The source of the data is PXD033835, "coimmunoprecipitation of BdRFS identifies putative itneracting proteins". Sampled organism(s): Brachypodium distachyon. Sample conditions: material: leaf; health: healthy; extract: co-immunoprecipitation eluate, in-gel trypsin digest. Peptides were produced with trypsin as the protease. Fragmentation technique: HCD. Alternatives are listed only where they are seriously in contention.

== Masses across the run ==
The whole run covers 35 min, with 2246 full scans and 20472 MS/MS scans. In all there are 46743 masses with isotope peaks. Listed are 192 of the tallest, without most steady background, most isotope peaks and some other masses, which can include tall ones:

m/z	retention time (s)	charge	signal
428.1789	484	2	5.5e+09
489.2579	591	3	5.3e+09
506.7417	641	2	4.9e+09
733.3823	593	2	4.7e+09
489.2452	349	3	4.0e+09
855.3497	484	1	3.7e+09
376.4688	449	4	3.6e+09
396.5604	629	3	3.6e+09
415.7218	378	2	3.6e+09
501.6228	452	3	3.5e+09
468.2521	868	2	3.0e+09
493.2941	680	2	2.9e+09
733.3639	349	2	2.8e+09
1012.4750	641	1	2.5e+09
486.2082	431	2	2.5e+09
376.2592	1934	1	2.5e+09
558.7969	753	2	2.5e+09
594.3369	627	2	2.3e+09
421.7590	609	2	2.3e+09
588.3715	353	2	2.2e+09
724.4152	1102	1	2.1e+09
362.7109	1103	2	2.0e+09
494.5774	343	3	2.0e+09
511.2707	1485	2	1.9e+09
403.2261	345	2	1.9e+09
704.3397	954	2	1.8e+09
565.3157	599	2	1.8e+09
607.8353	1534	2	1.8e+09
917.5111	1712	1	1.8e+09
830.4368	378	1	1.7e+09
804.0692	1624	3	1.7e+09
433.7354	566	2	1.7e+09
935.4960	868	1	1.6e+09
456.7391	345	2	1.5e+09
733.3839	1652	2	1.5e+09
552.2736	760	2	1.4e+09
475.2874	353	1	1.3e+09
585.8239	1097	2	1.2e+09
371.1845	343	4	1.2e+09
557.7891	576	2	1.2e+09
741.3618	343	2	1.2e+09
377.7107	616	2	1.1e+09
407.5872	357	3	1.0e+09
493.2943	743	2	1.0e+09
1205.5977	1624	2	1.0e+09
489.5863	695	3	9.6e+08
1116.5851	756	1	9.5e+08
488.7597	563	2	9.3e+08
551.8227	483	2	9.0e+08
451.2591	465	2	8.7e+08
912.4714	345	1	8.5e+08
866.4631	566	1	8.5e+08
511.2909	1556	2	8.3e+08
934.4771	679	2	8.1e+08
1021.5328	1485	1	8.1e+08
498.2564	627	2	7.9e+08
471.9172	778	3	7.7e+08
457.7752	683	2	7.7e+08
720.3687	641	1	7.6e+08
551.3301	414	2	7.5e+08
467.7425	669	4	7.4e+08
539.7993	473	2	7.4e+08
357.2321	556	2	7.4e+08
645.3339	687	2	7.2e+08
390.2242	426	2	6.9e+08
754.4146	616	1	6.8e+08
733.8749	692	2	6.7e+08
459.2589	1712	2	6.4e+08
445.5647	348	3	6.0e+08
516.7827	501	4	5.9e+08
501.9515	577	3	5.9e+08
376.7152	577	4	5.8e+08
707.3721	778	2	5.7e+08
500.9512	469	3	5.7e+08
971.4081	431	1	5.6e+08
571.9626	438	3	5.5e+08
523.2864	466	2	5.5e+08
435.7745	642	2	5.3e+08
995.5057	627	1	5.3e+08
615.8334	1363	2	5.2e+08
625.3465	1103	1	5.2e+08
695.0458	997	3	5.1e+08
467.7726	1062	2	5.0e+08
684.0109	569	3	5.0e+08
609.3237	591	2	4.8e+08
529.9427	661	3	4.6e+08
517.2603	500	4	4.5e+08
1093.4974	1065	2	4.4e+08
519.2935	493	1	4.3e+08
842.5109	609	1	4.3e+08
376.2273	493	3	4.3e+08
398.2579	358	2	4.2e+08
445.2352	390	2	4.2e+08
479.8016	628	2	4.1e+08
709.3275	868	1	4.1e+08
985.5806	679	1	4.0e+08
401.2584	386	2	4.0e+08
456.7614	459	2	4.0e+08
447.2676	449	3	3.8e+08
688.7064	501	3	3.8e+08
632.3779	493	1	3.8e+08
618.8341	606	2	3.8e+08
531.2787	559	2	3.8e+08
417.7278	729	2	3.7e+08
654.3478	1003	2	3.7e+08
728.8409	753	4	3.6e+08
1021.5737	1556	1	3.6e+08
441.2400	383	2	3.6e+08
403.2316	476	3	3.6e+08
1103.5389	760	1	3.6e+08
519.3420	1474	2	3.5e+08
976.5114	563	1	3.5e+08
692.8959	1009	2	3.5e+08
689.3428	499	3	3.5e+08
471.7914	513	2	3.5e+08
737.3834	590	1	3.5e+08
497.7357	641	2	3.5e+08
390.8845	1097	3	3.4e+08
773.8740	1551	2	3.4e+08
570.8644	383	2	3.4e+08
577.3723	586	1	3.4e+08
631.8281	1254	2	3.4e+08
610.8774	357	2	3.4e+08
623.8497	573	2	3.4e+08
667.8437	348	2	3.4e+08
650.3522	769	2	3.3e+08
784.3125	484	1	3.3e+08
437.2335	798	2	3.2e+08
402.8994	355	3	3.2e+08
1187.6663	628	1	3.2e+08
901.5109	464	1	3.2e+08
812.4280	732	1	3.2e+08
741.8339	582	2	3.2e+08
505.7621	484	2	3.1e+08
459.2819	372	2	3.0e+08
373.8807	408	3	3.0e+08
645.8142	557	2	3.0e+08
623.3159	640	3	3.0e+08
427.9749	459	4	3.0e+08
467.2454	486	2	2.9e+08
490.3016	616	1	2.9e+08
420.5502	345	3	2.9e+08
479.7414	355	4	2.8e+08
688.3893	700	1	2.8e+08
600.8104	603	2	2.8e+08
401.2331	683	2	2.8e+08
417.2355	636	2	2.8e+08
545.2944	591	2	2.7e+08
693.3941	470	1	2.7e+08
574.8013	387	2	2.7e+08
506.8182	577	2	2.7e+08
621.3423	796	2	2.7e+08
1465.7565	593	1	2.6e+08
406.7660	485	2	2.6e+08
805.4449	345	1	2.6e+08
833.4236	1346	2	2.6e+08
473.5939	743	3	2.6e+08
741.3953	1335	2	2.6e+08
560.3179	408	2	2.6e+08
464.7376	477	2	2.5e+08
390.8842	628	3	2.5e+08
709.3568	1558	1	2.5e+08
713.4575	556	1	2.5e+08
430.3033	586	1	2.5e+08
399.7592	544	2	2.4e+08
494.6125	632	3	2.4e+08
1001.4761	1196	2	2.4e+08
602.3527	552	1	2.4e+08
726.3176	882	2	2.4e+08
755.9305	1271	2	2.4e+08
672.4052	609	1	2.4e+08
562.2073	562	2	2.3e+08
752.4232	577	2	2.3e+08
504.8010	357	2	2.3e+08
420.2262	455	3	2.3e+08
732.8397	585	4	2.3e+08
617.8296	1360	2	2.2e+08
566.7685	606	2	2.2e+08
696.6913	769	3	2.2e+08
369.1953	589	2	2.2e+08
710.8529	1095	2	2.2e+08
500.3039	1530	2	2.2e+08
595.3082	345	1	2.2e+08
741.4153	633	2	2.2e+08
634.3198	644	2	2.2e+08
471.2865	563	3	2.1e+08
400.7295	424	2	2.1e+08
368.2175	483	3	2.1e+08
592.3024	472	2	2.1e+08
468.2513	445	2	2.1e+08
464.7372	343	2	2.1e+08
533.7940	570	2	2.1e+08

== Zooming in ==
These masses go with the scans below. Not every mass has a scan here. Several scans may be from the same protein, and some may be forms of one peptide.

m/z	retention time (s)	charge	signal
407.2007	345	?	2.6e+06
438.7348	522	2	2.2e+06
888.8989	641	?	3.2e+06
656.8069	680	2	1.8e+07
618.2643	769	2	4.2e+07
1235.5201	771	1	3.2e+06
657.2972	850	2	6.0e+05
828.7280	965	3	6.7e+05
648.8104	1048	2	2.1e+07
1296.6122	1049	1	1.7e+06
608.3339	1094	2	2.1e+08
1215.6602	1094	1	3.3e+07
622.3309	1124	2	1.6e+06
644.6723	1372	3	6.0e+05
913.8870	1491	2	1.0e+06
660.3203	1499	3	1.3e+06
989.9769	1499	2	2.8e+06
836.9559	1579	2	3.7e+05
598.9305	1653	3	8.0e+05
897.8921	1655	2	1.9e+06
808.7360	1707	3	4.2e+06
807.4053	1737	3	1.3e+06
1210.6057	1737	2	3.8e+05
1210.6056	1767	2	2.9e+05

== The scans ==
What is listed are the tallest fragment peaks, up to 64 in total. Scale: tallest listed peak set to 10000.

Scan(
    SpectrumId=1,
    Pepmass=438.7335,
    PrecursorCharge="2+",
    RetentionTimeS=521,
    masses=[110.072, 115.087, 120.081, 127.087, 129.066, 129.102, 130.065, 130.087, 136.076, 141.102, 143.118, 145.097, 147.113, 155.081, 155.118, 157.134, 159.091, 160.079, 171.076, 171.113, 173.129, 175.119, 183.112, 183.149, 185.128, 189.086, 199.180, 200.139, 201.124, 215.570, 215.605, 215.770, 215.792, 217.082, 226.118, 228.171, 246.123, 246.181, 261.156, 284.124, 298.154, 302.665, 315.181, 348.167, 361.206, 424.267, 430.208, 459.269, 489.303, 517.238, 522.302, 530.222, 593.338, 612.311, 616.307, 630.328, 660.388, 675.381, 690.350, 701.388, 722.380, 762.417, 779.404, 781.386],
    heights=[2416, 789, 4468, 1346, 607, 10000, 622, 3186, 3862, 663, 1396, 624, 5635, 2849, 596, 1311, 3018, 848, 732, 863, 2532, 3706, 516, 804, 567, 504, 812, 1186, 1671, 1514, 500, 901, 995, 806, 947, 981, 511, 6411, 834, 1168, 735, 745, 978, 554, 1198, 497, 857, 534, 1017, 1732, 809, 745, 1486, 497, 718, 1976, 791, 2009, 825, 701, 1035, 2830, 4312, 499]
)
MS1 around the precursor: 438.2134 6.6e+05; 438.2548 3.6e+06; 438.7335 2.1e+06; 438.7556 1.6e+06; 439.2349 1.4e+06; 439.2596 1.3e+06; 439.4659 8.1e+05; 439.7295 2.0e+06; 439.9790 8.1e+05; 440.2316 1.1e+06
Candidates:
1) PGEAFTVR: very strong, 98%
Peak assignments: 120.081 = F immonium; 127.087 = a_2; 155.081 = b_2; 175.119 = y_1; 284.124 = b_3; 522.302 = y_4; 593.338 = y_5; 722.380 = y_6; 779.404 = y_7

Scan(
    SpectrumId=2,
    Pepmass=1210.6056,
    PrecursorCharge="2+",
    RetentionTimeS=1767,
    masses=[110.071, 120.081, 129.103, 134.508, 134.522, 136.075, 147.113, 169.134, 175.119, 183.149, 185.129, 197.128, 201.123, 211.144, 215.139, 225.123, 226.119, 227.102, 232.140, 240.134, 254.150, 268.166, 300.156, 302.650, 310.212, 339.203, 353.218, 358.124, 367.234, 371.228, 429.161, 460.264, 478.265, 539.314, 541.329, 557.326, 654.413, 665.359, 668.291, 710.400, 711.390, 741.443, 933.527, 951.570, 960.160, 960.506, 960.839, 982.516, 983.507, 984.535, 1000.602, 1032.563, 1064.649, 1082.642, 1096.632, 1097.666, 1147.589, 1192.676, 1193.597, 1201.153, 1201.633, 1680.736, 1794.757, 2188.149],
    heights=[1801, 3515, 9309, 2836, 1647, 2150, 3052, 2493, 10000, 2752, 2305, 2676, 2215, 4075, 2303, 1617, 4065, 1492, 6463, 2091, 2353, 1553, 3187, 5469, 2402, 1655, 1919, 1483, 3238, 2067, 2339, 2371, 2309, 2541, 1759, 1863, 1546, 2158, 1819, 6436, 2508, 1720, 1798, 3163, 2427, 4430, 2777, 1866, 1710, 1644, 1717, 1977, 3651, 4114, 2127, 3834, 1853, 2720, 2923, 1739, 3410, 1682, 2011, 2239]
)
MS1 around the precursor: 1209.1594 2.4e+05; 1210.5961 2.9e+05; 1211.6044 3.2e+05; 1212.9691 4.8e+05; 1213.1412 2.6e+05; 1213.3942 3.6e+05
Candidates:
1) ALLSLKDGADDSFHFVEDWVR: strong, 90%
Peak assignments: 110.071 = H immonium; 120.081 = F immonium; 175.119 = y_1; 185.129 = b_2; 367.234 = b_4-H2O; 460.264 = y_3; 741.443 = b_7; 984.535 = b_10; 1794.757 = y_15

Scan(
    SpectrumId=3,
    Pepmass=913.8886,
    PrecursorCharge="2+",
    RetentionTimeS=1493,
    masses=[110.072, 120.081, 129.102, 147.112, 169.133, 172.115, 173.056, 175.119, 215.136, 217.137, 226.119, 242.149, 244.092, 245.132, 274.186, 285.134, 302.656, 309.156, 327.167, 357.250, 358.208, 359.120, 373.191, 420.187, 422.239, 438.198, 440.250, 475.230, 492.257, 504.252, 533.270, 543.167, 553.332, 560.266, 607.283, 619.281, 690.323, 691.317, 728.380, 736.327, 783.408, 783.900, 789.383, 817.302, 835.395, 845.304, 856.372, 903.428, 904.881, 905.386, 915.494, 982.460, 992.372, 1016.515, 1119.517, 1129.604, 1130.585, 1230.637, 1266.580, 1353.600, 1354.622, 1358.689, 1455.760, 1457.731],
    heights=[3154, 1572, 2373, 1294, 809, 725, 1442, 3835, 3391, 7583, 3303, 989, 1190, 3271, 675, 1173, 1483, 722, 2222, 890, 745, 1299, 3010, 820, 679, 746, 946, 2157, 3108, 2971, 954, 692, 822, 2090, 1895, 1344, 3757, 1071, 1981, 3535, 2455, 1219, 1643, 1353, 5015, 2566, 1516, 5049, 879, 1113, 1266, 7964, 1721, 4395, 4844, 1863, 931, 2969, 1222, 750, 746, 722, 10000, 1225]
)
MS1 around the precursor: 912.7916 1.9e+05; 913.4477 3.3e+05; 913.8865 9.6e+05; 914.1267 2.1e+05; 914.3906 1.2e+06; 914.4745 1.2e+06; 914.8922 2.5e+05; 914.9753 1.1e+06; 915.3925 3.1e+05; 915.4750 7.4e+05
Candidates:
1) DGADDSFHFVEDW[+31.9898]VR: strong, 90%
Peak assignments: 110.072 = H immonium; 120.081 = F immonium; 173.056 = b_2; 175.119 = y_1; 244.092 = b_3; 274.186 = y_2; 359.120 = b_4; 475.230 = y_3-NH3; 492.257 = y_3; 543.167 = b_6-H2O; 560.266 = y_8 2+; 607.283 = y_4; 736.327 = y_5; 835.395 = y_6; 845.304 = b_8; 856.372 = y_14 2+; 904.881 = parent-H2O 2+; 905.386 = parent-NH3 2+; 982.460 = y_7; 992.372 = b_9; 1119.517 = y_8; 1266.580 = y_9

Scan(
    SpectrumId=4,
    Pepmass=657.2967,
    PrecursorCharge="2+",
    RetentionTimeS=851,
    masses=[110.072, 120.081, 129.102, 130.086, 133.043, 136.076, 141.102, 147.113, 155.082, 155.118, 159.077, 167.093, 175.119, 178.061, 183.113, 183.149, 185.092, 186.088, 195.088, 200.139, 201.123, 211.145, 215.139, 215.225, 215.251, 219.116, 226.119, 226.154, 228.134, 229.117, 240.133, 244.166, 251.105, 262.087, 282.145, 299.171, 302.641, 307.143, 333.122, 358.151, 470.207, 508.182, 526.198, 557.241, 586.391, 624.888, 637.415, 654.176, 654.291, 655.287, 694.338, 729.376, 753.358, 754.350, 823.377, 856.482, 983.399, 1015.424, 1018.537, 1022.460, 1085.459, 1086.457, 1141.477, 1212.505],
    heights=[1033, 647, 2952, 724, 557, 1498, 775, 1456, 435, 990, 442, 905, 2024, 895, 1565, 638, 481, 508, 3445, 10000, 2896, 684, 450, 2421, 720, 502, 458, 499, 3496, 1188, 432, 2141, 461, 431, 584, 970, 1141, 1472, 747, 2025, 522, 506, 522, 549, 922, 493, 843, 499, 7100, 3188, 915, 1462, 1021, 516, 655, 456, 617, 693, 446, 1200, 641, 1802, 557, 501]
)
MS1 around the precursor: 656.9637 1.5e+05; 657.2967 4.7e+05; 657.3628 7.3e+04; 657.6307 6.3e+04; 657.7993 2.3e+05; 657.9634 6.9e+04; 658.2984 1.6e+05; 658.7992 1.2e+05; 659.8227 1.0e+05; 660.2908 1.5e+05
Candidates:
1) NIAN[+0.9840]M[+15.9949]VPSYC[+57.0215]K: very strong, 98%
Peak assignments: 129.102 = y_1-H2O; 130.086 = y_1-NH3; 133.043 = C(cam) immonium; 136.076 = Y immonium; 147.113 = y_1; 200.139 = a_2; 228.134 = b_2; 282.145 = b_3-NH3; 299.171 = b_3; 307.143 = y_2; 470.207 = y_3; 508.182 = internal PSYC[+57.0215]; 557.241 = y_4; 654.291 = y_5; 753.358 = y_6; 1015.424 = y_8; 1022.460 = y_9-CH4SO; 1086.457 = y_9

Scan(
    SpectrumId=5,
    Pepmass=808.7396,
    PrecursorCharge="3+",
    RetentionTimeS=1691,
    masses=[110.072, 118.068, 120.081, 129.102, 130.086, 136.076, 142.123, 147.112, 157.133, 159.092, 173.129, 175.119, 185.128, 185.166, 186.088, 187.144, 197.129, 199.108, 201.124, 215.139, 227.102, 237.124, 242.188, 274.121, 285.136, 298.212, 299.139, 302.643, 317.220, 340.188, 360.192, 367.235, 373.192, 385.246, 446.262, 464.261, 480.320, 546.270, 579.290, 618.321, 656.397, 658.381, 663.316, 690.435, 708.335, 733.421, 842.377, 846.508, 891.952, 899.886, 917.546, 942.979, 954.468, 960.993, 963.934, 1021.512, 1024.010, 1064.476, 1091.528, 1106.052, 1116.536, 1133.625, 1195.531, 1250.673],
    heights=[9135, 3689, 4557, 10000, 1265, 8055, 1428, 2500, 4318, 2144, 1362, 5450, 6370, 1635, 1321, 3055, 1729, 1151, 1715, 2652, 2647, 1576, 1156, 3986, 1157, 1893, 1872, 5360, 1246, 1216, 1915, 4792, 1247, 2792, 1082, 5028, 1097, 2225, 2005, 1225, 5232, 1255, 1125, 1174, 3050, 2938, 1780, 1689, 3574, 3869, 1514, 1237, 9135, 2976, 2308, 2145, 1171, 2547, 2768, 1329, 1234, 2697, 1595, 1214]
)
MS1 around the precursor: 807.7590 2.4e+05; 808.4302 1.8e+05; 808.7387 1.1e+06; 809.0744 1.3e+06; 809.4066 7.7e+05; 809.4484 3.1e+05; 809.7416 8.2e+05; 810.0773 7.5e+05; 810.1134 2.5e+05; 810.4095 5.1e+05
Relative to scan 2, this peptide measures about 4.00 Da heavier. Shared peaks include scan 2's b_2 and y_1. Moved by the same mass: scan 2's y_3 to 464.261.
Candidates:
1) ALLSLKDGADDSFHFVEDW[+3.9949]VR: strong, 90%
Peak assignments: 110.072 = H immonium; 120.081 = F immonium; 157.133 = a_2; 159.092 = W immonium; 173.129 = internal LS-CO; 175.119 = y_1; 185.128 = b_2; 201.124 = internal LS; 242.188 = internal LK; 285.136 = internal FH; 298.212 = b_3; 367.235 = b_4-H2O; 385.246 = b_4; 464.261 = y_3; 480.320 = b_5-H2O; 546.270 = y_8 2+; 579.290 = y_4; 663.316 = y_10 2+; 708.335 = y_5; 842.377 = y_14 2+; 899.886 = y_15 2+; 954.468 = y_7; 963.934 = y_16 2+; 1091.528 = y_8; 1116.536 = b_20-H2O 2+

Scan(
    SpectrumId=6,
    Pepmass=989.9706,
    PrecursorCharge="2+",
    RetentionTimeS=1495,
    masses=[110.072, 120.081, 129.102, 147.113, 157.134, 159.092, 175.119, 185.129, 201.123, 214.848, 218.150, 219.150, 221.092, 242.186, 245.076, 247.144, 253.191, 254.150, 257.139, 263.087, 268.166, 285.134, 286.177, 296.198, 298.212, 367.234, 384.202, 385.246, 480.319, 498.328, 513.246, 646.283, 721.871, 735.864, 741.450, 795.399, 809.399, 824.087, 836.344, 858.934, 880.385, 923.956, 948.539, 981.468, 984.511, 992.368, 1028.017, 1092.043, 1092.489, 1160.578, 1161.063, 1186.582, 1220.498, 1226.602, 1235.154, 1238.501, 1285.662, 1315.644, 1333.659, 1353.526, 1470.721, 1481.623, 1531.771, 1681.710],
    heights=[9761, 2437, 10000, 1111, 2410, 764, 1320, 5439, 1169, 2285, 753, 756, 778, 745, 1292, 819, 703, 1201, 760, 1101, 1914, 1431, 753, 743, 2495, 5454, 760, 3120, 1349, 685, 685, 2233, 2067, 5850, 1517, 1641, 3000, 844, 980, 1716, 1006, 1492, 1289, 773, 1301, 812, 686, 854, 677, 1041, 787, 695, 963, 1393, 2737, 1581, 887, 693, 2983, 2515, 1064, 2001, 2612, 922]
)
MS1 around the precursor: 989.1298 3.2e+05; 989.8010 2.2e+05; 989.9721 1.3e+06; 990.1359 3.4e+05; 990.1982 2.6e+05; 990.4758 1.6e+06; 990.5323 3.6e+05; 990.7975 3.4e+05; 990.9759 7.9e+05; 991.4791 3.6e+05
Against scan 5, this peptide measures about 445.27 Da lighter. Shared peaks include scan 5's b_2, b_3 and b_4.
Candidates:
1) ALLSLKDGADDSFHFVED: very strong, 99%
Peak assignments: 110.072 = H immonium; 120.081 = F immonium; 157.134 = a_2; 185.129 = b_2; 201.123 = internal LS; 219.150 = internal FV-CO; 242.186 = internal LK; 245.076 = y_2-H2O; 247.144 = internal FV; 257.139 = internal FH-CO; 263.087 = y_2; 285.134 = internal FH; 298.212 = b_3; 367.234 = b_4-H2O; 384.202 = internal HFV; 385.246 = b_4; 480.319 = b_5-H2O; 498.328 = b_5; 513.246 = internal HFVE; 646.283 = y_5; 735.864 = b_14 2+; 741.450 = b_7; 809.399 = b_15 2+; 858.934 = b_16 2+; 880.385 = y_7; 981.468 = parent-NH3 2+; 1238.501 = y_11; 1315.644 = b_13-H2O; 1333.659 = b_13; 1353.526 = y_12; 1470.721 = b_14; 1481.623 = y_13

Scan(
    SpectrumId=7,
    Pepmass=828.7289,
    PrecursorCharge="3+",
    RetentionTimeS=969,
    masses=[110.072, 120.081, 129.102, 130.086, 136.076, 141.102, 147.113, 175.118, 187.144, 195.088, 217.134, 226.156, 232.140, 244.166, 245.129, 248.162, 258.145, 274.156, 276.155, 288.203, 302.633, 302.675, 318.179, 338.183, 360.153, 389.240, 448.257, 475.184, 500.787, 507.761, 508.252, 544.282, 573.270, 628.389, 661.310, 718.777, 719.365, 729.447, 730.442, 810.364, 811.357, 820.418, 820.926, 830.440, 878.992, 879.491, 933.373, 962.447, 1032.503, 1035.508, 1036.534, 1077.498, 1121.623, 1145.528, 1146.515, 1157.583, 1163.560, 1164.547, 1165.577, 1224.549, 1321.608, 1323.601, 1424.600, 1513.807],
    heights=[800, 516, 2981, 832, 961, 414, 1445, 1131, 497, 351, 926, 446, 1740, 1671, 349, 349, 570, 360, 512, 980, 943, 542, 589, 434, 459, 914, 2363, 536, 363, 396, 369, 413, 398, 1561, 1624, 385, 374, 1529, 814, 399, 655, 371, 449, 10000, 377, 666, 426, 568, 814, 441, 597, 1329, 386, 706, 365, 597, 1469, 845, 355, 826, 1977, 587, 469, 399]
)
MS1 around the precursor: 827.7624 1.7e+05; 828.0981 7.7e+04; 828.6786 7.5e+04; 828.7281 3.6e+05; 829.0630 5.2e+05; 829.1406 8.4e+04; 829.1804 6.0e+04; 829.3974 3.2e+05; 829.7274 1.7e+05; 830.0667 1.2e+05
Candidates:
1) KKVQTEC[+57.0215]ASMPFDDQC[+57.0215]AVLEK: very strong, 99%
Peak assignments: 120.081 = F immonium; 129.102 = b_2 2+; 130.086 = y_1-NH3; 147.113 = y_1; 258.145 = y_2-H2O; 276.155 = y_2; 360.153 = internal PFD; 389.240 = y_3; 475.184 = internal PFDD; 507.761 = b_9-H2O 2+; 508.252 = b_9-NH3 2+; 573.270 = b_10-H2O 2+; 661.310 = y_11 2+; 719.365 = y_6; 810.364 = b_14-H2O 2+; 962.447 = y_8; 1032.503 = b_9; 1077.498 = y_9; 1145.528 = b_10-H2O; 1146.515 = b_10-NH3; 1163.560 = b_10; 1224.549 = y_10; 1321.608 = y_11

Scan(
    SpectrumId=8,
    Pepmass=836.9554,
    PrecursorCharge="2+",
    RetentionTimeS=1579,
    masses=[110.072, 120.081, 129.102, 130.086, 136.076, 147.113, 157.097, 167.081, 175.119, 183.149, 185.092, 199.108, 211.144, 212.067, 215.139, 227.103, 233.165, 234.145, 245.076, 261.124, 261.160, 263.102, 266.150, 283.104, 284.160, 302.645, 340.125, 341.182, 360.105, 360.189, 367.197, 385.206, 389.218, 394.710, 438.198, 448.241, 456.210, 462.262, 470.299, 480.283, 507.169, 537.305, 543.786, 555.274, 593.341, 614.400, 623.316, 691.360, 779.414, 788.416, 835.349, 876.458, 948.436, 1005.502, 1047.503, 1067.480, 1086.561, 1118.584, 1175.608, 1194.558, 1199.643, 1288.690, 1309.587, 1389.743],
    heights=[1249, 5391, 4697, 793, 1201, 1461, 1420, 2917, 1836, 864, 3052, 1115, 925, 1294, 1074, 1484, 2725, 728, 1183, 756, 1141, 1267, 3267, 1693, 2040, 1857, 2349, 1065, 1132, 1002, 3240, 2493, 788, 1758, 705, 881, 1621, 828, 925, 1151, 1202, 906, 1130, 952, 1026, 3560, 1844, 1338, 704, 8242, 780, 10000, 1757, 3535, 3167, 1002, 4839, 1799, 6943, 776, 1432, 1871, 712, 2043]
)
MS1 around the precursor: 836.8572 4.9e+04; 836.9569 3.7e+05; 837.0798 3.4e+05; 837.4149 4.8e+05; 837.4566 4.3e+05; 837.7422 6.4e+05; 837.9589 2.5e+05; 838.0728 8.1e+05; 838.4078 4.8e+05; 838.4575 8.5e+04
Compared with scan 1, the neutral mass is about 796.44 Da heavier. Recurring here: scan 1's y_1, y_5 and y_7.
Candidates:
1) PSVTLGLEPGEAFTVR: very strong, 99%
Peak assignments: 120.081 = F immonium; 157.097 = a_2; 167.081 = b_2-H2O; 175.119 = y_1; 185.092 = b_2; 199.108 = internal EP-CO; 215.139 = internal TL; 227.103 = internal EP; 266.150 = b_3-H2O; 284.160 = b_3; 367.197 = b_4-H2O; 385.206 = b_4; 480.283 = b_5-H2O; 537.305 = b_6-H2O; 593.341 = y_5; 779.414 = y_7; 788.416 = y_15 2+; 876.458 = y_8; 1005.502 = y_9; 1118.584 = y_10; 1175.608 = y_11; 1288.690 = y_12; 1389.743 = y_13

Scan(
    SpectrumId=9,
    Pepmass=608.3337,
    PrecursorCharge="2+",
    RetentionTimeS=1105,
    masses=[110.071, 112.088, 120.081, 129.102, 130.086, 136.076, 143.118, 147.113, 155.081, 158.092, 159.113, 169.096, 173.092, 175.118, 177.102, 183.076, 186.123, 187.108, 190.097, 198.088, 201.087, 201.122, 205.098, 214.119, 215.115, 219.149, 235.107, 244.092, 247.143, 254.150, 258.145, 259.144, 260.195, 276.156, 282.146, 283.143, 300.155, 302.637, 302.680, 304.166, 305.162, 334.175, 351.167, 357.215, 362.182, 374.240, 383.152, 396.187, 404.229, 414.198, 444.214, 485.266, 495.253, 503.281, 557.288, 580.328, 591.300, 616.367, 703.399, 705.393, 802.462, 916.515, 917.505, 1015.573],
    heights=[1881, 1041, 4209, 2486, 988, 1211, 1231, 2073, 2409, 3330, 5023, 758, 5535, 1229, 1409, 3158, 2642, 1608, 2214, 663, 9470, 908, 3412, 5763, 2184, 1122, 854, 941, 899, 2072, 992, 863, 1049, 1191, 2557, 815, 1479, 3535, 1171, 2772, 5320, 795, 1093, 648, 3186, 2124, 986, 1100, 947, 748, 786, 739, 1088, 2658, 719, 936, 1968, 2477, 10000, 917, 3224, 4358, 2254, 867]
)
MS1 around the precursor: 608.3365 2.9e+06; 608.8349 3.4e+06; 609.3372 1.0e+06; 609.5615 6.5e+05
Candidates:
1) EAVNVSLENLK: very strong, 99%
Peak assignments: 129.102 = y_1-H2O; 130.086 = y_1-NH3; 147.113 = y_1; 159.113 = internal VS-CO; 169.096 = internal VS-H2O; 173.092 = a_2; 183.076 = b_2-H2O; 186.123 = internal VN-CO; 187.108 = internal VS; 201.087 = b_2; 201.122 = internal SL; 214.119 = internal VN; 244.092 = internal EN; 260.195 = y_2; 282.146 = b_3-H2O; 300.155 = b_3; 357.215 = y_3-NH3; 374.240 = y_3; 396.187 = b_4-H2O; 414.198 = b_4; 485.266 = y_4-H2O; 495.253 = b_5-H2O; 503.281 = y_4; 616.367 = y_5; 703.399 = y_6; 802.462 = y_7; 916.515 = y_8; 1015.573 = y_9

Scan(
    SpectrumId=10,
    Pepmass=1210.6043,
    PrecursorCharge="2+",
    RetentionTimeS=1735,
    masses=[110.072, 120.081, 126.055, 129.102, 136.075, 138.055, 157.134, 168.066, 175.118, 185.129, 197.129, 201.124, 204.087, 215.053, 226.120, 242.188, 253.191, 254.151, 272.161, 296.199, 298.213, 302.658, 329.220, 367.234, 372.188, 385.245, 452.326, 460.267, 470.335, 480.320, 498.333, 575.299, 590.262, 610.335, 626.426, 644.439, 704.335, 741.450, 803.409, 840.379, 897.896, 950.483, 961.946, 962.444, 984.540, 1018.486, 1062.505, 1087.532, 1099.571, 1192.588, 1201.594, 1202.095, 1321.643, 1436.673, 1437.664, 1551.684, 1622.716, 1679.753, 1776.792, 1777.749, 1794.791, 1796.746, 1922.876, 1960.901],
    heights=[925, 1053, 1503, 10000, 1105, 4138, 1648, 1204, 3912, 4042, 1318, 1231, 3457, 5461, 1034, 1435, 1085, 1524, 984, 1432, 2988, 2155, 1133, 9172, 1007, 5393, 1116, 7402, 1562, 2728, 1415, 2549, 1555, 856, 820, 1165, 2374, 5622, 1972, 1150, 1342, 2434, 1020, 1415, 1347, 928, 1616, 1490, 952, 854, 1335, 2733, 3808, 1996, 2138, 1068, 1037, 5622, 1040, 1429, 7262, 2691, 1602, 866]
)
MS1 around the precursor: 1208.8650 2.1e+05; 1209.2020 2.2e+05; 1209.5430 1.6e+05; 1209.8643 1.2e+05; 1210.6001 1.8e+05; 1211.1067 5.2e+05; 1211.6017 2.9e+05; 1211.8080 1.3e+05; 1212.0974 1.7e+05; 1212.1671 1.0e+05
The same precursor as scan 2. Recurring here: that scan's b_2, b_7, b_10, y_1, y_3 and y_15.
Candidates:
1) ALLSLKDGADDSFHFVEDWVR: very strong, 99%
Peak assignments: 110.072 = H immonium; 120.081 = F immonium; 157.134 = a_2; 175.118 = y_1; 185.129 = b_2; 201.124 = internal LS; 242.188 = internal LK; 298.213 = b_3; 329.220 = internal SLK; 367.234 = b_4-H2O; 372.188 = internal KDGA; 385.245 = b_4; 460.267 = y_3; 470.335 = a_5; 480.320 = b_5-H2O; 498.333 = b_5; 575.299 = y_4; 626.426 = b_6; 704.335 = y_5; 741.450 = b_7; 803.409 = y_6; 840.379 = y_14 2+; 897.896 = y_15 2+; 950.483 = y_7; 961.946 = y_16 2+; 962.444 = y_16 2+ iso1; 984.540 = b_10; 1018.486 = y_17 2+; 1087.532 = y_8; 1099.571 = b_11; 1201.594 = parent-H2O 2+; 1202.095 = parent-NH3 2+; 1321.643 = y_10; 1436.673 = y_11; 1437.664 = y_11 iso1; 1551.684 = y_12; 1622.716 = y_13; 1679.753 = y_14; 1776.792 = y_15-H2O; 1777.749 = y_15-NH3; 1794.791 = y_15; 1922.876 = y_16; 1960.901 = b_18

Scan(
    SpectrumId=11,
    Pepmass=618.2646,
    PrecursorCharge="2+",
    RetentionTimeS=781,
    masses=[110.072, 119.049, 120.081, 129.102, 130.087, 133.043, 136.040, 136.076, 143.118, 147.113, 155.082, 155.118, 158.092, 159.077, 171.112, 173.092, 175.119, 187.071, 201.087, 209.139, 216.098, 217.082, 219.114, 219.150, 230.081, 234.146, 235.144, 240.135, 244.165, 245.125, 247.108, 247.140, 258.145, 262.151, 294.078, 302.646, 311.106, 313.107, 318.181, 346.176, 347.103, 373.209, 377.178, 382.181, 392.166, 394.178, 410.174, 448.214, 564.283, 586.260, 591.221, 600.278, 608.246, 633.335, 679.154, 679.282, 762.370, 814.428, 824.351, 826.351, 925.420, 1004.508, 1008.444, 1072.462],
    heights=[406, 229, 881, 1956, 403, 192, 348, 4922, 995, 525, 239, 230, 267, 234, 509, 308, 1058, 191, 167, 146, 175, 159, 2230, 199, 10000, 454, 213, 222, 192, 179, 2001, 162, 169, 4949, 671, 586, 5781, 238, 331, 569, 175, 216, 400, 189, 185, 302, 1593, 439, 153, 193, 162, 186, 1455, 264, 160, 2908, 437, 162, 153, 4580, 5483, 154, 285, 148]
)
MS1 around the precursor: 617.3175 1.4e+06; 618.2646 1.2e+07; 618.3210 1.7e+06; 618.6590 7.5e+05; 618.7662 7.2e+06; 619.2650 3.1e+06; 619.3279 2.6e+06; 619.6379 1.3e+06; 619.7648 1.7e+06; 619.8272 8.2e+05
Candidates:
1) YM[+15.9949]VFAC[+57.0215]ADSR: very strong, 99%
Peak assignments: 120.081 = F immonium; 133.043 = C(cam) immonium; 136.076 = Y immonium; 158.092 = y_1-NH3; 159.077 = internal AD-CO; 175.119 = y_1; 187.071 = internal AD; 219.114 = internal FA; 245.125 = y_2-NH3; 247.108 = b_2-CH4SO; 262.151 = y_2; 311.106 = b_2; 318.181 = internal VFA; 346.176 = b_3-CH4SO; 347.103 = internal C[+57.0215]AD; 377.178 = y_3; 382.181 = a_3; 392.166 = b_3-H2O; 394.178 = internal M[+15.9949]VF; 410.174 = b_3; 448.214 = y_4; 564.283 = b_5-CH4SO; 586.260 = parent-CH4SO 2+; 591.221 = y_5-NH3; 608.246 = y_5; 679.282 = y_6; 826.351 = y_7; 925.420 = y_8; 1072.462 = y_9

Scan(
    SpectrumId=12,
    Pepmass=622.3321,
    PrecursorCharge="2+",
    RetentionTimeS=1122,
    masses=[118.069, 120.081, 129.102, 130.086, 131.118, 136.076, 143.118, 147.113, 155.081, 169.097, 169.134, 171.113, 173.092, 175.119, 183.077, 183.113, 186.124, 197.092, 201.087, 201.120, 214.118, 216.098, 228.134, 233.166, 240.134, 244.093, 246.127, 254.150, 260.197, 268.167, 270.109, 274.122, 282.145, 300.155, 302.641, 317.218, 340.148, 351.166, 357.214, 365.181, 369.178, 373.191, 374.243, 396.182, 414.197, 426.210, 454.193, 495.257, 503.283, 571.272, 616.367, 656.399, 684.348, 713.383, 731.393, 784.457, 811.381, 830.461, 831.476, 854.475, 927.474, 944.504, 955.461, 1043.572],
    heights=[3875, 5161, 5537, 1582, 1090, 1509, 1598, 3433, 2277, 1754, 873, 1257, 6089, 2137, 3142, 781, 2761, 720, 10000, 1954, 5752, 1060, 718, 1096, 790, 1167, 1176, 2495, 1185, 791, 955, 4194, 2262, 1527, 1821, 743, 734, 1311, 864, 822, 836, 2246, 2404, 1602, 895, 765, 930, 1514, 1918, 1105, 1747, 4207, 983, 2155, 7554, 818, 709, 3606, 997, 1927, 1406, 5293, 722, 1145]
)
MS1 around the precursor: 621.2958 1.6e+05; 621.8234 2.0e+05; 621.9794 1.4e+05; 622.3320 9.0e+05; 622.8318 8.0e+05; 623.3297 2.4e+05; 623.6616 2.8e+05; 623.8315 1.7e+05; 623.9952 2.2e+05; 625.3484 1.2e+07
Compared with scan 9, the neutral mass is about 28.00 Da heavier. The peaks in common include scan 9's b_2, b_3, b_4, y_1, y_2, y_3, y_4 and y_5. Shifted by that mass: scan 9's y_6 to 731.393, y_7 to 830.461, y_8 to 944.504, y_9 to 1043.572.
Candidates:
1) EAVNVS[+27.9949]LENLK: strong, 90%
Peak assignments: 129.102 = y_1-H2O; 130.086 = y_1-NH3; 143.118 = internal AV-CO; 147.113 = y_1; 171.113 = internal AV; 173.092 = a_2; 183.077 = b_2-H2O; 186.124 = internal VN-CO; 201.087 = b_2; 214.118 = internal VN; 216.098 = internal EN-CO; 228.134 = internal NL; 244.093 = internal EN; 260.197 = y_2; 282.145 = b_3-H2O; 300.155 = b_3; 357.214 = y_3-NH3; 374.243 = y_3; 414.197 = b_4; 495.257 = b_5-H2O; 503.283 = y_4; 616.367 = y_5; 713.383 = y_6-H2O; 731.393 = y_6; 830.461 = y_7; 927.474 = y_8-NH3; 944.504 = y_8; 1043.572 = y_9

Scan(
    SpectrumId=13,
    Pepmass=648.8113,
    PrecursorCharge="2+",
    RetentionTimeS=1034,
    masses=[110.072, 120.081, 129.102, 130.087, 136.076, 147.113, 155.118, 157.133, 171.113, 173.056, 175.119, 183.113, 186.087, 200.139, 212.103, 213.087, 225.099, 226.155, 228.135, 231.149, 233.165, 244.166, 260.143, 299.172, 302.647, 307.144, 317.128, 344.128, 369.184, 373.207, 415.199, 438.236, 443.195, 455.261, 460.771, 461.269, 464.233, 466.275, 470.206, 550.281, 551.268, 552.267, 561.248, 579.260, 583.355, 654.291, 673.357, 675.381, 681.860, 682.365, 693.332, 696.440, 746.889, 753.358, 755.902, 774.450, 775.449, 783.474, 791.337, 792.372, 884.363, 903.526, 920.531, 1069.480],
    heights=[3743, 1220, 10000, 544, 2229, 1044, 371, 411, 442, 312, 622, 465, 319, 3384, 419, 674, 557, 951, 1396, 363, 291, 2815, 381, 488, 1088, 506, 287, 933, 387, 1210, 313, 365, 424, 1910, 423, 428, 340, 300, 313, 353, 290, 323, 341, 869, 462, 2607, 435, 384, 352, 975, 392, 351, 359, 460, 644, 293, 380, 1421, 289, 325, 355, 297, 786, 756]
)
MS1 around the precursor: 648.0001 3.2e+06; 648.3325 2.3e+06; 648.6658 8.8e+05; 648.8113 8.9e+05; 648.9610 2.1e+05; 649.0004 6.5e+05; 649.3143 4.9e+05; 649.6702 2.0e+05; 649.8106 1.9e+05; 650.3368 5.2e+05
Relative to scan 4, the neutral mass is about 16.97 Da lighter. The peaks in common include that scan's b_2, b_3, y_1, y_2, y_3, y_5 and y_6. Shifted by that mass: scan 4's y_9 to 1069.480.
Candidates:
1) NIANMVPSYC[+57.0215]K: very strong, 99%
Peak assignments: 129.102 = y_1-H2O; 130.087 = y_1-NH3; 136.076 = Y immonium; 147.113 = y_1; 200.139 = a_2; 228.135 = b_2; 299.172 = b_3; 307.144 = y_2; 317.128 = internal ANM; 415.199 = internal MVPS; 470.206 = y_3; 654.291 = y_5; 753.358 = y_6; 1069.480 = y_9
Further peaks fit a co-eluting peptide: DGMKFPDMVHSLKPNPK [z=3] - 173.056 = b_2; 244.166 = y_2; 455.261 = y_4; 579.260 = b_5; 583.355 = y_5; 696.440 = y_6; 783.474 = y_7; 791.337 = b_7; 920.531 = y_8

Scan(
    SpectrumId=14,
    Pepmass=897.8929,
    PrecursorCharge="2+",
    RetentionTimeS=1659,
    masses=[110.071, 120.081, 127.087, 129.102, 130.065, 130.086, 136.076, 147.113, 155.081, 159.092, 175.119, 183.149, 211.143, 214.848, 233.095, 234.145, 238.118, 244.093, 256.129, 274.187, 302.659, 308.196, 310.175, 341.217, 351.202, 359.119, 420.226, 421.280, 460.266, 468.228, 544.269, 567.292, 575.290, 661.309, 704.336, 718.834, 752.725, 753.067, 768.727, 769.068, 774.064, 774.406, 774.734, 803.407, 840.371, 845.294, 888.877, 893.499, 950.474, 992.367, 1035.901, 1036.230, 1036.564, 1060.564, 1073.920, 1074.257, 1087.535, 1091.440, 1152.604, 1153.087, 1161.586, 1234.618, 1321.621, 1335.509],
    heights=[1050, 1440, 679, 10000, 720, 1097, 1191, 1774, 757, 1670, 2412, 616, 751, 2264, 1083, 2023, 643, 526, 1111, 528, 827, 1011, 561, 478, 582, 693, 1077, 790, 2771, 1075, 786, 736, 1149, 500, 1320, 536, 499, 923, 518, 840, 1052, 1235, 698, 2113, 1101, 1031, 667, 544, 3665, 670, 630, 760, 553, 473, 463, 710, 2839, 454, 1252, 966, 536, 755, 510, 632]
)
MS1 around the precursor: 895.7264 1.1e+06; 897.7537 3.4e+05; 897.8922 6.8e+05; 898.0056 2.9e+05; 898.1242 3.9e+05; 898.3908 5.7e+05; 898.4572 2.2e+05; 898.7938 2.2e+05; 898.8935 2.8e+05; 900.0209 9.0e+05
Against scan 3, this peptide measures about 31.99 Da lighter. Shared peaks include scan 3's b_3, b_4, b_8, b_9, y_1 and y_2. Shifted by that mass: scan 3's y_3 to 460.266, y_4 to 575.290, y_5 to 704.336, y_6 to 803.407, y_7 to 950.474.
Candidates:
1) DGADDSFHFVEDWVR: very strong, 99%
Peak assignments: 110.071 = H immonium; 120.081 = F immonium; 159.092 = W immonium; 175.119 = y_1; 244.093 = b_3; 274.187 = y_2; 359.119 = b_4; 460.266 = y_3; 544.269 = y_8 2+; 575.290 = y_4; 661.309 = y_10 2+; 704.336 = y_5; 718.834 = y_11 2+; 803.407 = y_6; 840.371 = y_14 2+; 845.294 = b_8; 888.877 = parent-H2O 2+; 950.474 = y_7; 992.367 = b_9; 1087.535 = y_8; 1091.440 = b_10; 1234.618 = y_9; 1321.621 = y_10; 1335.509 = b_12

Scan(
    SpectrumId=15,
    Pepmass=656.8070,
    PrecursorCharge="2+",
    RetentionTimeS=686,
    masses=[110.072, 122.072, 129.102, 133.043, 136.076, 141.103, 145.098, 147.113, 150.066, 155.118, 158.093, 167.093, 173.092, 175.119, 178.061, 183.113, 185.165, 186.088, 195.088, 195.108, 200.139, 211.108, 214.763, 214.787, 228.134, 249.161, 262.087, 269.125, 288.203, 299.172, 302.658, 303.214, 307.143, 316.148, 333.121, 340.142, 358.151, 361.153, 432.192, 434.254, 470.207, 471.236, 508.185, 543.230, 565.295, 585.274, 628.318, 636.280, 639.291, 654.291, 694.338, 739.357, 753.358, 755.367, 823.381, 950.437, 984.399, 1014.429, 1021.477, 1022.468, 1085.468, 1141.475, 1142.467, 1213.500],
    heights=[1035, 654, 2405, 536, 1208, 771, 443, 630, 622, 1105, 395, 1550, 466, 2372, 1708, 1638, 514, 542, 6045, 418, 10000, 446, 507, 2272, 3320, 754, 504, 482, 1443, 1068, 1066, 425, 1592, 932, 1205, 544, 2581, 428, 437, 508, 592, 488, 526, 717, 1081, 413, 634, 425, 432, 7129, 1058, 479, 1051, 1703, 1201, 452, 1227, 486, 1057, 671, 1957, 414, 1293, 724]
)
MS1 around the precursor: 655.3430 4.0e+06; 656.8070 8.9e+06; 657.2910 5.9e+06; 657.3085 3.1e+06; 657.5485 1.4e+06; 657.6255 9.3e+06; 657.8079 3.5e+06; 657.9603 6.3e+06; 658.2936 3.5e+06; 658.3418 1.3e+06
Relative to scan 4, the neutral mass is about 0.98 Da lighter. Recurring here: scan 4's b_2, b_3, y_1, y_2, y_3, y_5 and y_6. Moved by the same mass: scan 4's y_8 to 1014.429, y_9 to 1085.468.
Candidates:
1) NIANM[+15.9949]VPSYC[+57.0215]K: very strong, 99%
Peak assignments: 129.102 = y_1-H2O; 133.043 = C(cam) immonium; 136.076 = Y immonium; 147.113 = y_1; 200.139 = a_2; 211.108 = b_2-NH3; 228.134 = b_2; 299.172 = b_3; 307.143 = y_2; 333.121 = internal ANM[+15.9949]; 361.153 = internal NM[+15.9949]V; 432.192 = internal ANM[+15.9949]V; 470.207 = y_3; 508.185 = internal PSYC[+57.0215]; 636.280 = y_5-H2O; 654.291 = y_5; 753.358 = y_6; 950.437 = y_8-CH4SO; 1014.429 = y_8; 1021.477 = y_9-CH4SO; 1085.468 = y_9

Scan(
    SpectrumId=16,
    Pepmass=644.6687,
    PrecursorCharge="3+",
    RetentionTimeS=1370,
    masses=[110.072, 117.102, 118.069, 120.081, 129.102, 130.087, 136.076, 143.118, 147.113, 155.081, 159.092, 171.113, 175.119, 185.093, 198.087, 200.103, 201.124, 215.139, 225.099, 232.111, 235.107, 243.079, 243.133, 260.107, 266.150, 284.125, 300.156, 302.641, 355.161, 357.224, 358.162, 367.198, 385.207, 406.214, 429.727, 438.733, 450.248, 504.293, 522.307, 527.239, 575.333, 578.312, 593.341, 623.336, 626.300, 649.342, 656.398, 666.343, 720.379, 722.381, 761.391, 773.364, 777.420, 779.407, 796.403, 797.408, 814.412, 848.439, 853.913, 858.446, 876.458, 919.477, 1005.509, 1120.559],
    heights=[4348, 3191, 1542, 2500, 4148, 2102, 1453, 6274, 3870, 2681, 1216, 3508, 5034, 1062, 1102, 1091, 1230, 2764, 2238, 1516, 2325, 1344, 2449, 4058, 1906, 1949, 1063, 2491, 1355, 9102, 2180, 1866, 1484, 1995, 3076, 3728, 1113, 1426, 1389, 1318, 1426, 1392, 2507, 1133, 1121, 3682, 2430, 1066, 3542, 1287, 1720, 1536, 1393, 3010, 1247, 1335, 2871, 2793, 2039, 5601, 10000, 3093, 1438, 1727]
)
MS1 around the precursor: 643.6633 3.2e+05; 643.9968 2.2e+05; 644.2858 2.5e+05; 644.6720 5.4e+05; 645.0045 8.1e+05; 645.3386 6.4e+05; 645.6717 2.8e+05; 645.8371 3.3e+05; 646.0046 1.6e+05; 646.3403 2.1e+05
Relative to scan 8, this peptide measures about 259.09 Da heavier. The peaks in common include scan 8's y_1, y_5, y_7, y_8 and y_9.
Candidates:
1) VC[+57.0215]PSVTLGLEPGEAFTVR: very strong, 99%
Peak assignments: 120.081 = F immonium; 143.118 = internal LG-CO; 155.081 = internal PG; 171.113 = internal LG; 175.119 = y_1; 185.093 = internal PS; 201.124 = internal VT; 215.139 = internal TL; 232.111 = a_2; 243.133 = internal LE; 260.107 = b_2; 284.125 = internal EPG; 300.156 = internal GLE; 355.161 = internal PGEA; 357.224 = y_3-H2O; 385.207 = internal PSVT; 429.727 = y_8-H2O 2+; 438.733 = y_8 2+; 504.293 = y_4-H2O; 522.307 = y_4; 575.333 = y_5-H2O; 593.341 = y_5; 626.300 = b_6-H2O; 722.381 = y_6; 761.391 = y_7-H2O; 779.407 = y_7; 796.403 = b_8-H2O; 814.412 = b_8; 858.446 = y_8-H2O; 876.458 = y_8; 1005.509 = y_9

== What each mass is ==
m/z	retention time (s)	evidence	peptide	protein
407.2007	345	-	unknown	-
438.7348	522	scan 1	PGEAFTVR	Carbonic anhydrase (A0A0Q3ISW1)
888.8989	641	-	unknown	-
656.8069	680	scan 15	NIANM[+15.9949]VPSYC[+57.0215]K	Carbonic anhydrase (A0A0Q3ISW1)
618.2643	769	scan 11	YM[+15.9949]VFAC[+57.0215]ADSR	Carbonic anhydrase (A0A0Q3ISW1)
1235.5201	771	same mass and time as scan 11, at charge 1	YM[+15.9949]VFAC[+57.0215]ADSR	Carbonic anhydrase (A0A0Q3ISW1)
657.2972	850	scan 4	NIAN[+0.9840]M[+15.9949]VPSYC[+57.0215]K	Carbonic anhydrase (A0A0Q3ISW1)
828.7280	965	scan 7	KKVQTEC[+57.0215]ASMPFDDQC[+57.0215]AVLEK	Carbonic anhydrase (A0A0Q3ISW1)
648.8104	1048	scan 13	NIANMVPSYC[+57.0215]K	Carbonic anhydrase (A0A0Q3ISW1)
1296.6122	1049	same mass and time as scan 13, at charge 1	NIANMVPSYC[+57.0215]K	Carbonic anhydrase (A0A0Q3ISW1)
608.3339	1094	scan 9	EAVNVSLENLK	Carbonic anhydrase (A0A0Q3ISW1)
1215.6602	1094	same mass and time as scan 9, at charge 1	EAVNVSLENLK	Carbonic anhydrase (A0A0Q3ISW1)
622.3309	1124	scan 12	EAVNVS[+27.9949]LENLK	Carbonic anhydrase (A0A0Q3ISW1)
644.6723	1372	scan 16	VC[+57.0215]PSVTLGLEPGEAFTVR	Carbonic anhydrase (A0A0Q3ISW1)
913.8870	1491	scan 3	DGADDSFHFVEDW[+31.9898]VR	Carbonic anhydrase (A0A0Q3ISW1)
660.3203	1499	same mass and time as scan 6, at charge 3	ALLSLKDGADDSFHFVED	Carbonic anhydrase (A0A0Q3ISW1)
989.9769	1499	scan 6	ALLSLKDGADDSFHFVED	Carbonic anhydrase (A0A0Q3ISW1)
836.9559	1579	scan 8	PSVTLGLEPGEAFTVR	Carbonic anhydrase (A0A0Q3ISW1)
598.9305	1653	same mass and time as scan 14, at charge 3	DGADDSFHFVEDWVR	Carbonic anhydrase (A0A0Q3ISW1)
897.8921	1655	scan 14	DGADDSFHFVEDWVR	Carbonic anhydrase (A0A0Q3ISW1)
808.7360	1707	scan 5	ALLSLKDGADDSFHFVEDW[+3.9949]VR	Carbonic anhydrase (A0A0Q3ISW1)
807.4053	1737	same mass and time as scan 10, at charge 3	ALLSLKDGADDSFHFVEDWVR	Carbonic anhydrase (A0A0Q3ISW1)
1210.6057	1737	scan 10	ALLSLKDGADDSFHFVEDWVR	Carbonic anhydrase (A0A0Q3ISW1)
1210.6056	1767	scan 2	ALLSLKDGADDSFHFVEDWVR	Carbonic anhydrase (A0A0Q3ISW1)

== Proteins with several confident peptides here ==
- Scans 1, 2, 3, 4, 5, 6, 7, 8, 9, 10, 11, 12, 13, 14, 15 and 16: 10 peptides of Carbonic anhydrase (LOC100834303, A0A0Q3ISW1). These scans cover residues 93-131, 166-186 and 193-224 of its 257 residues.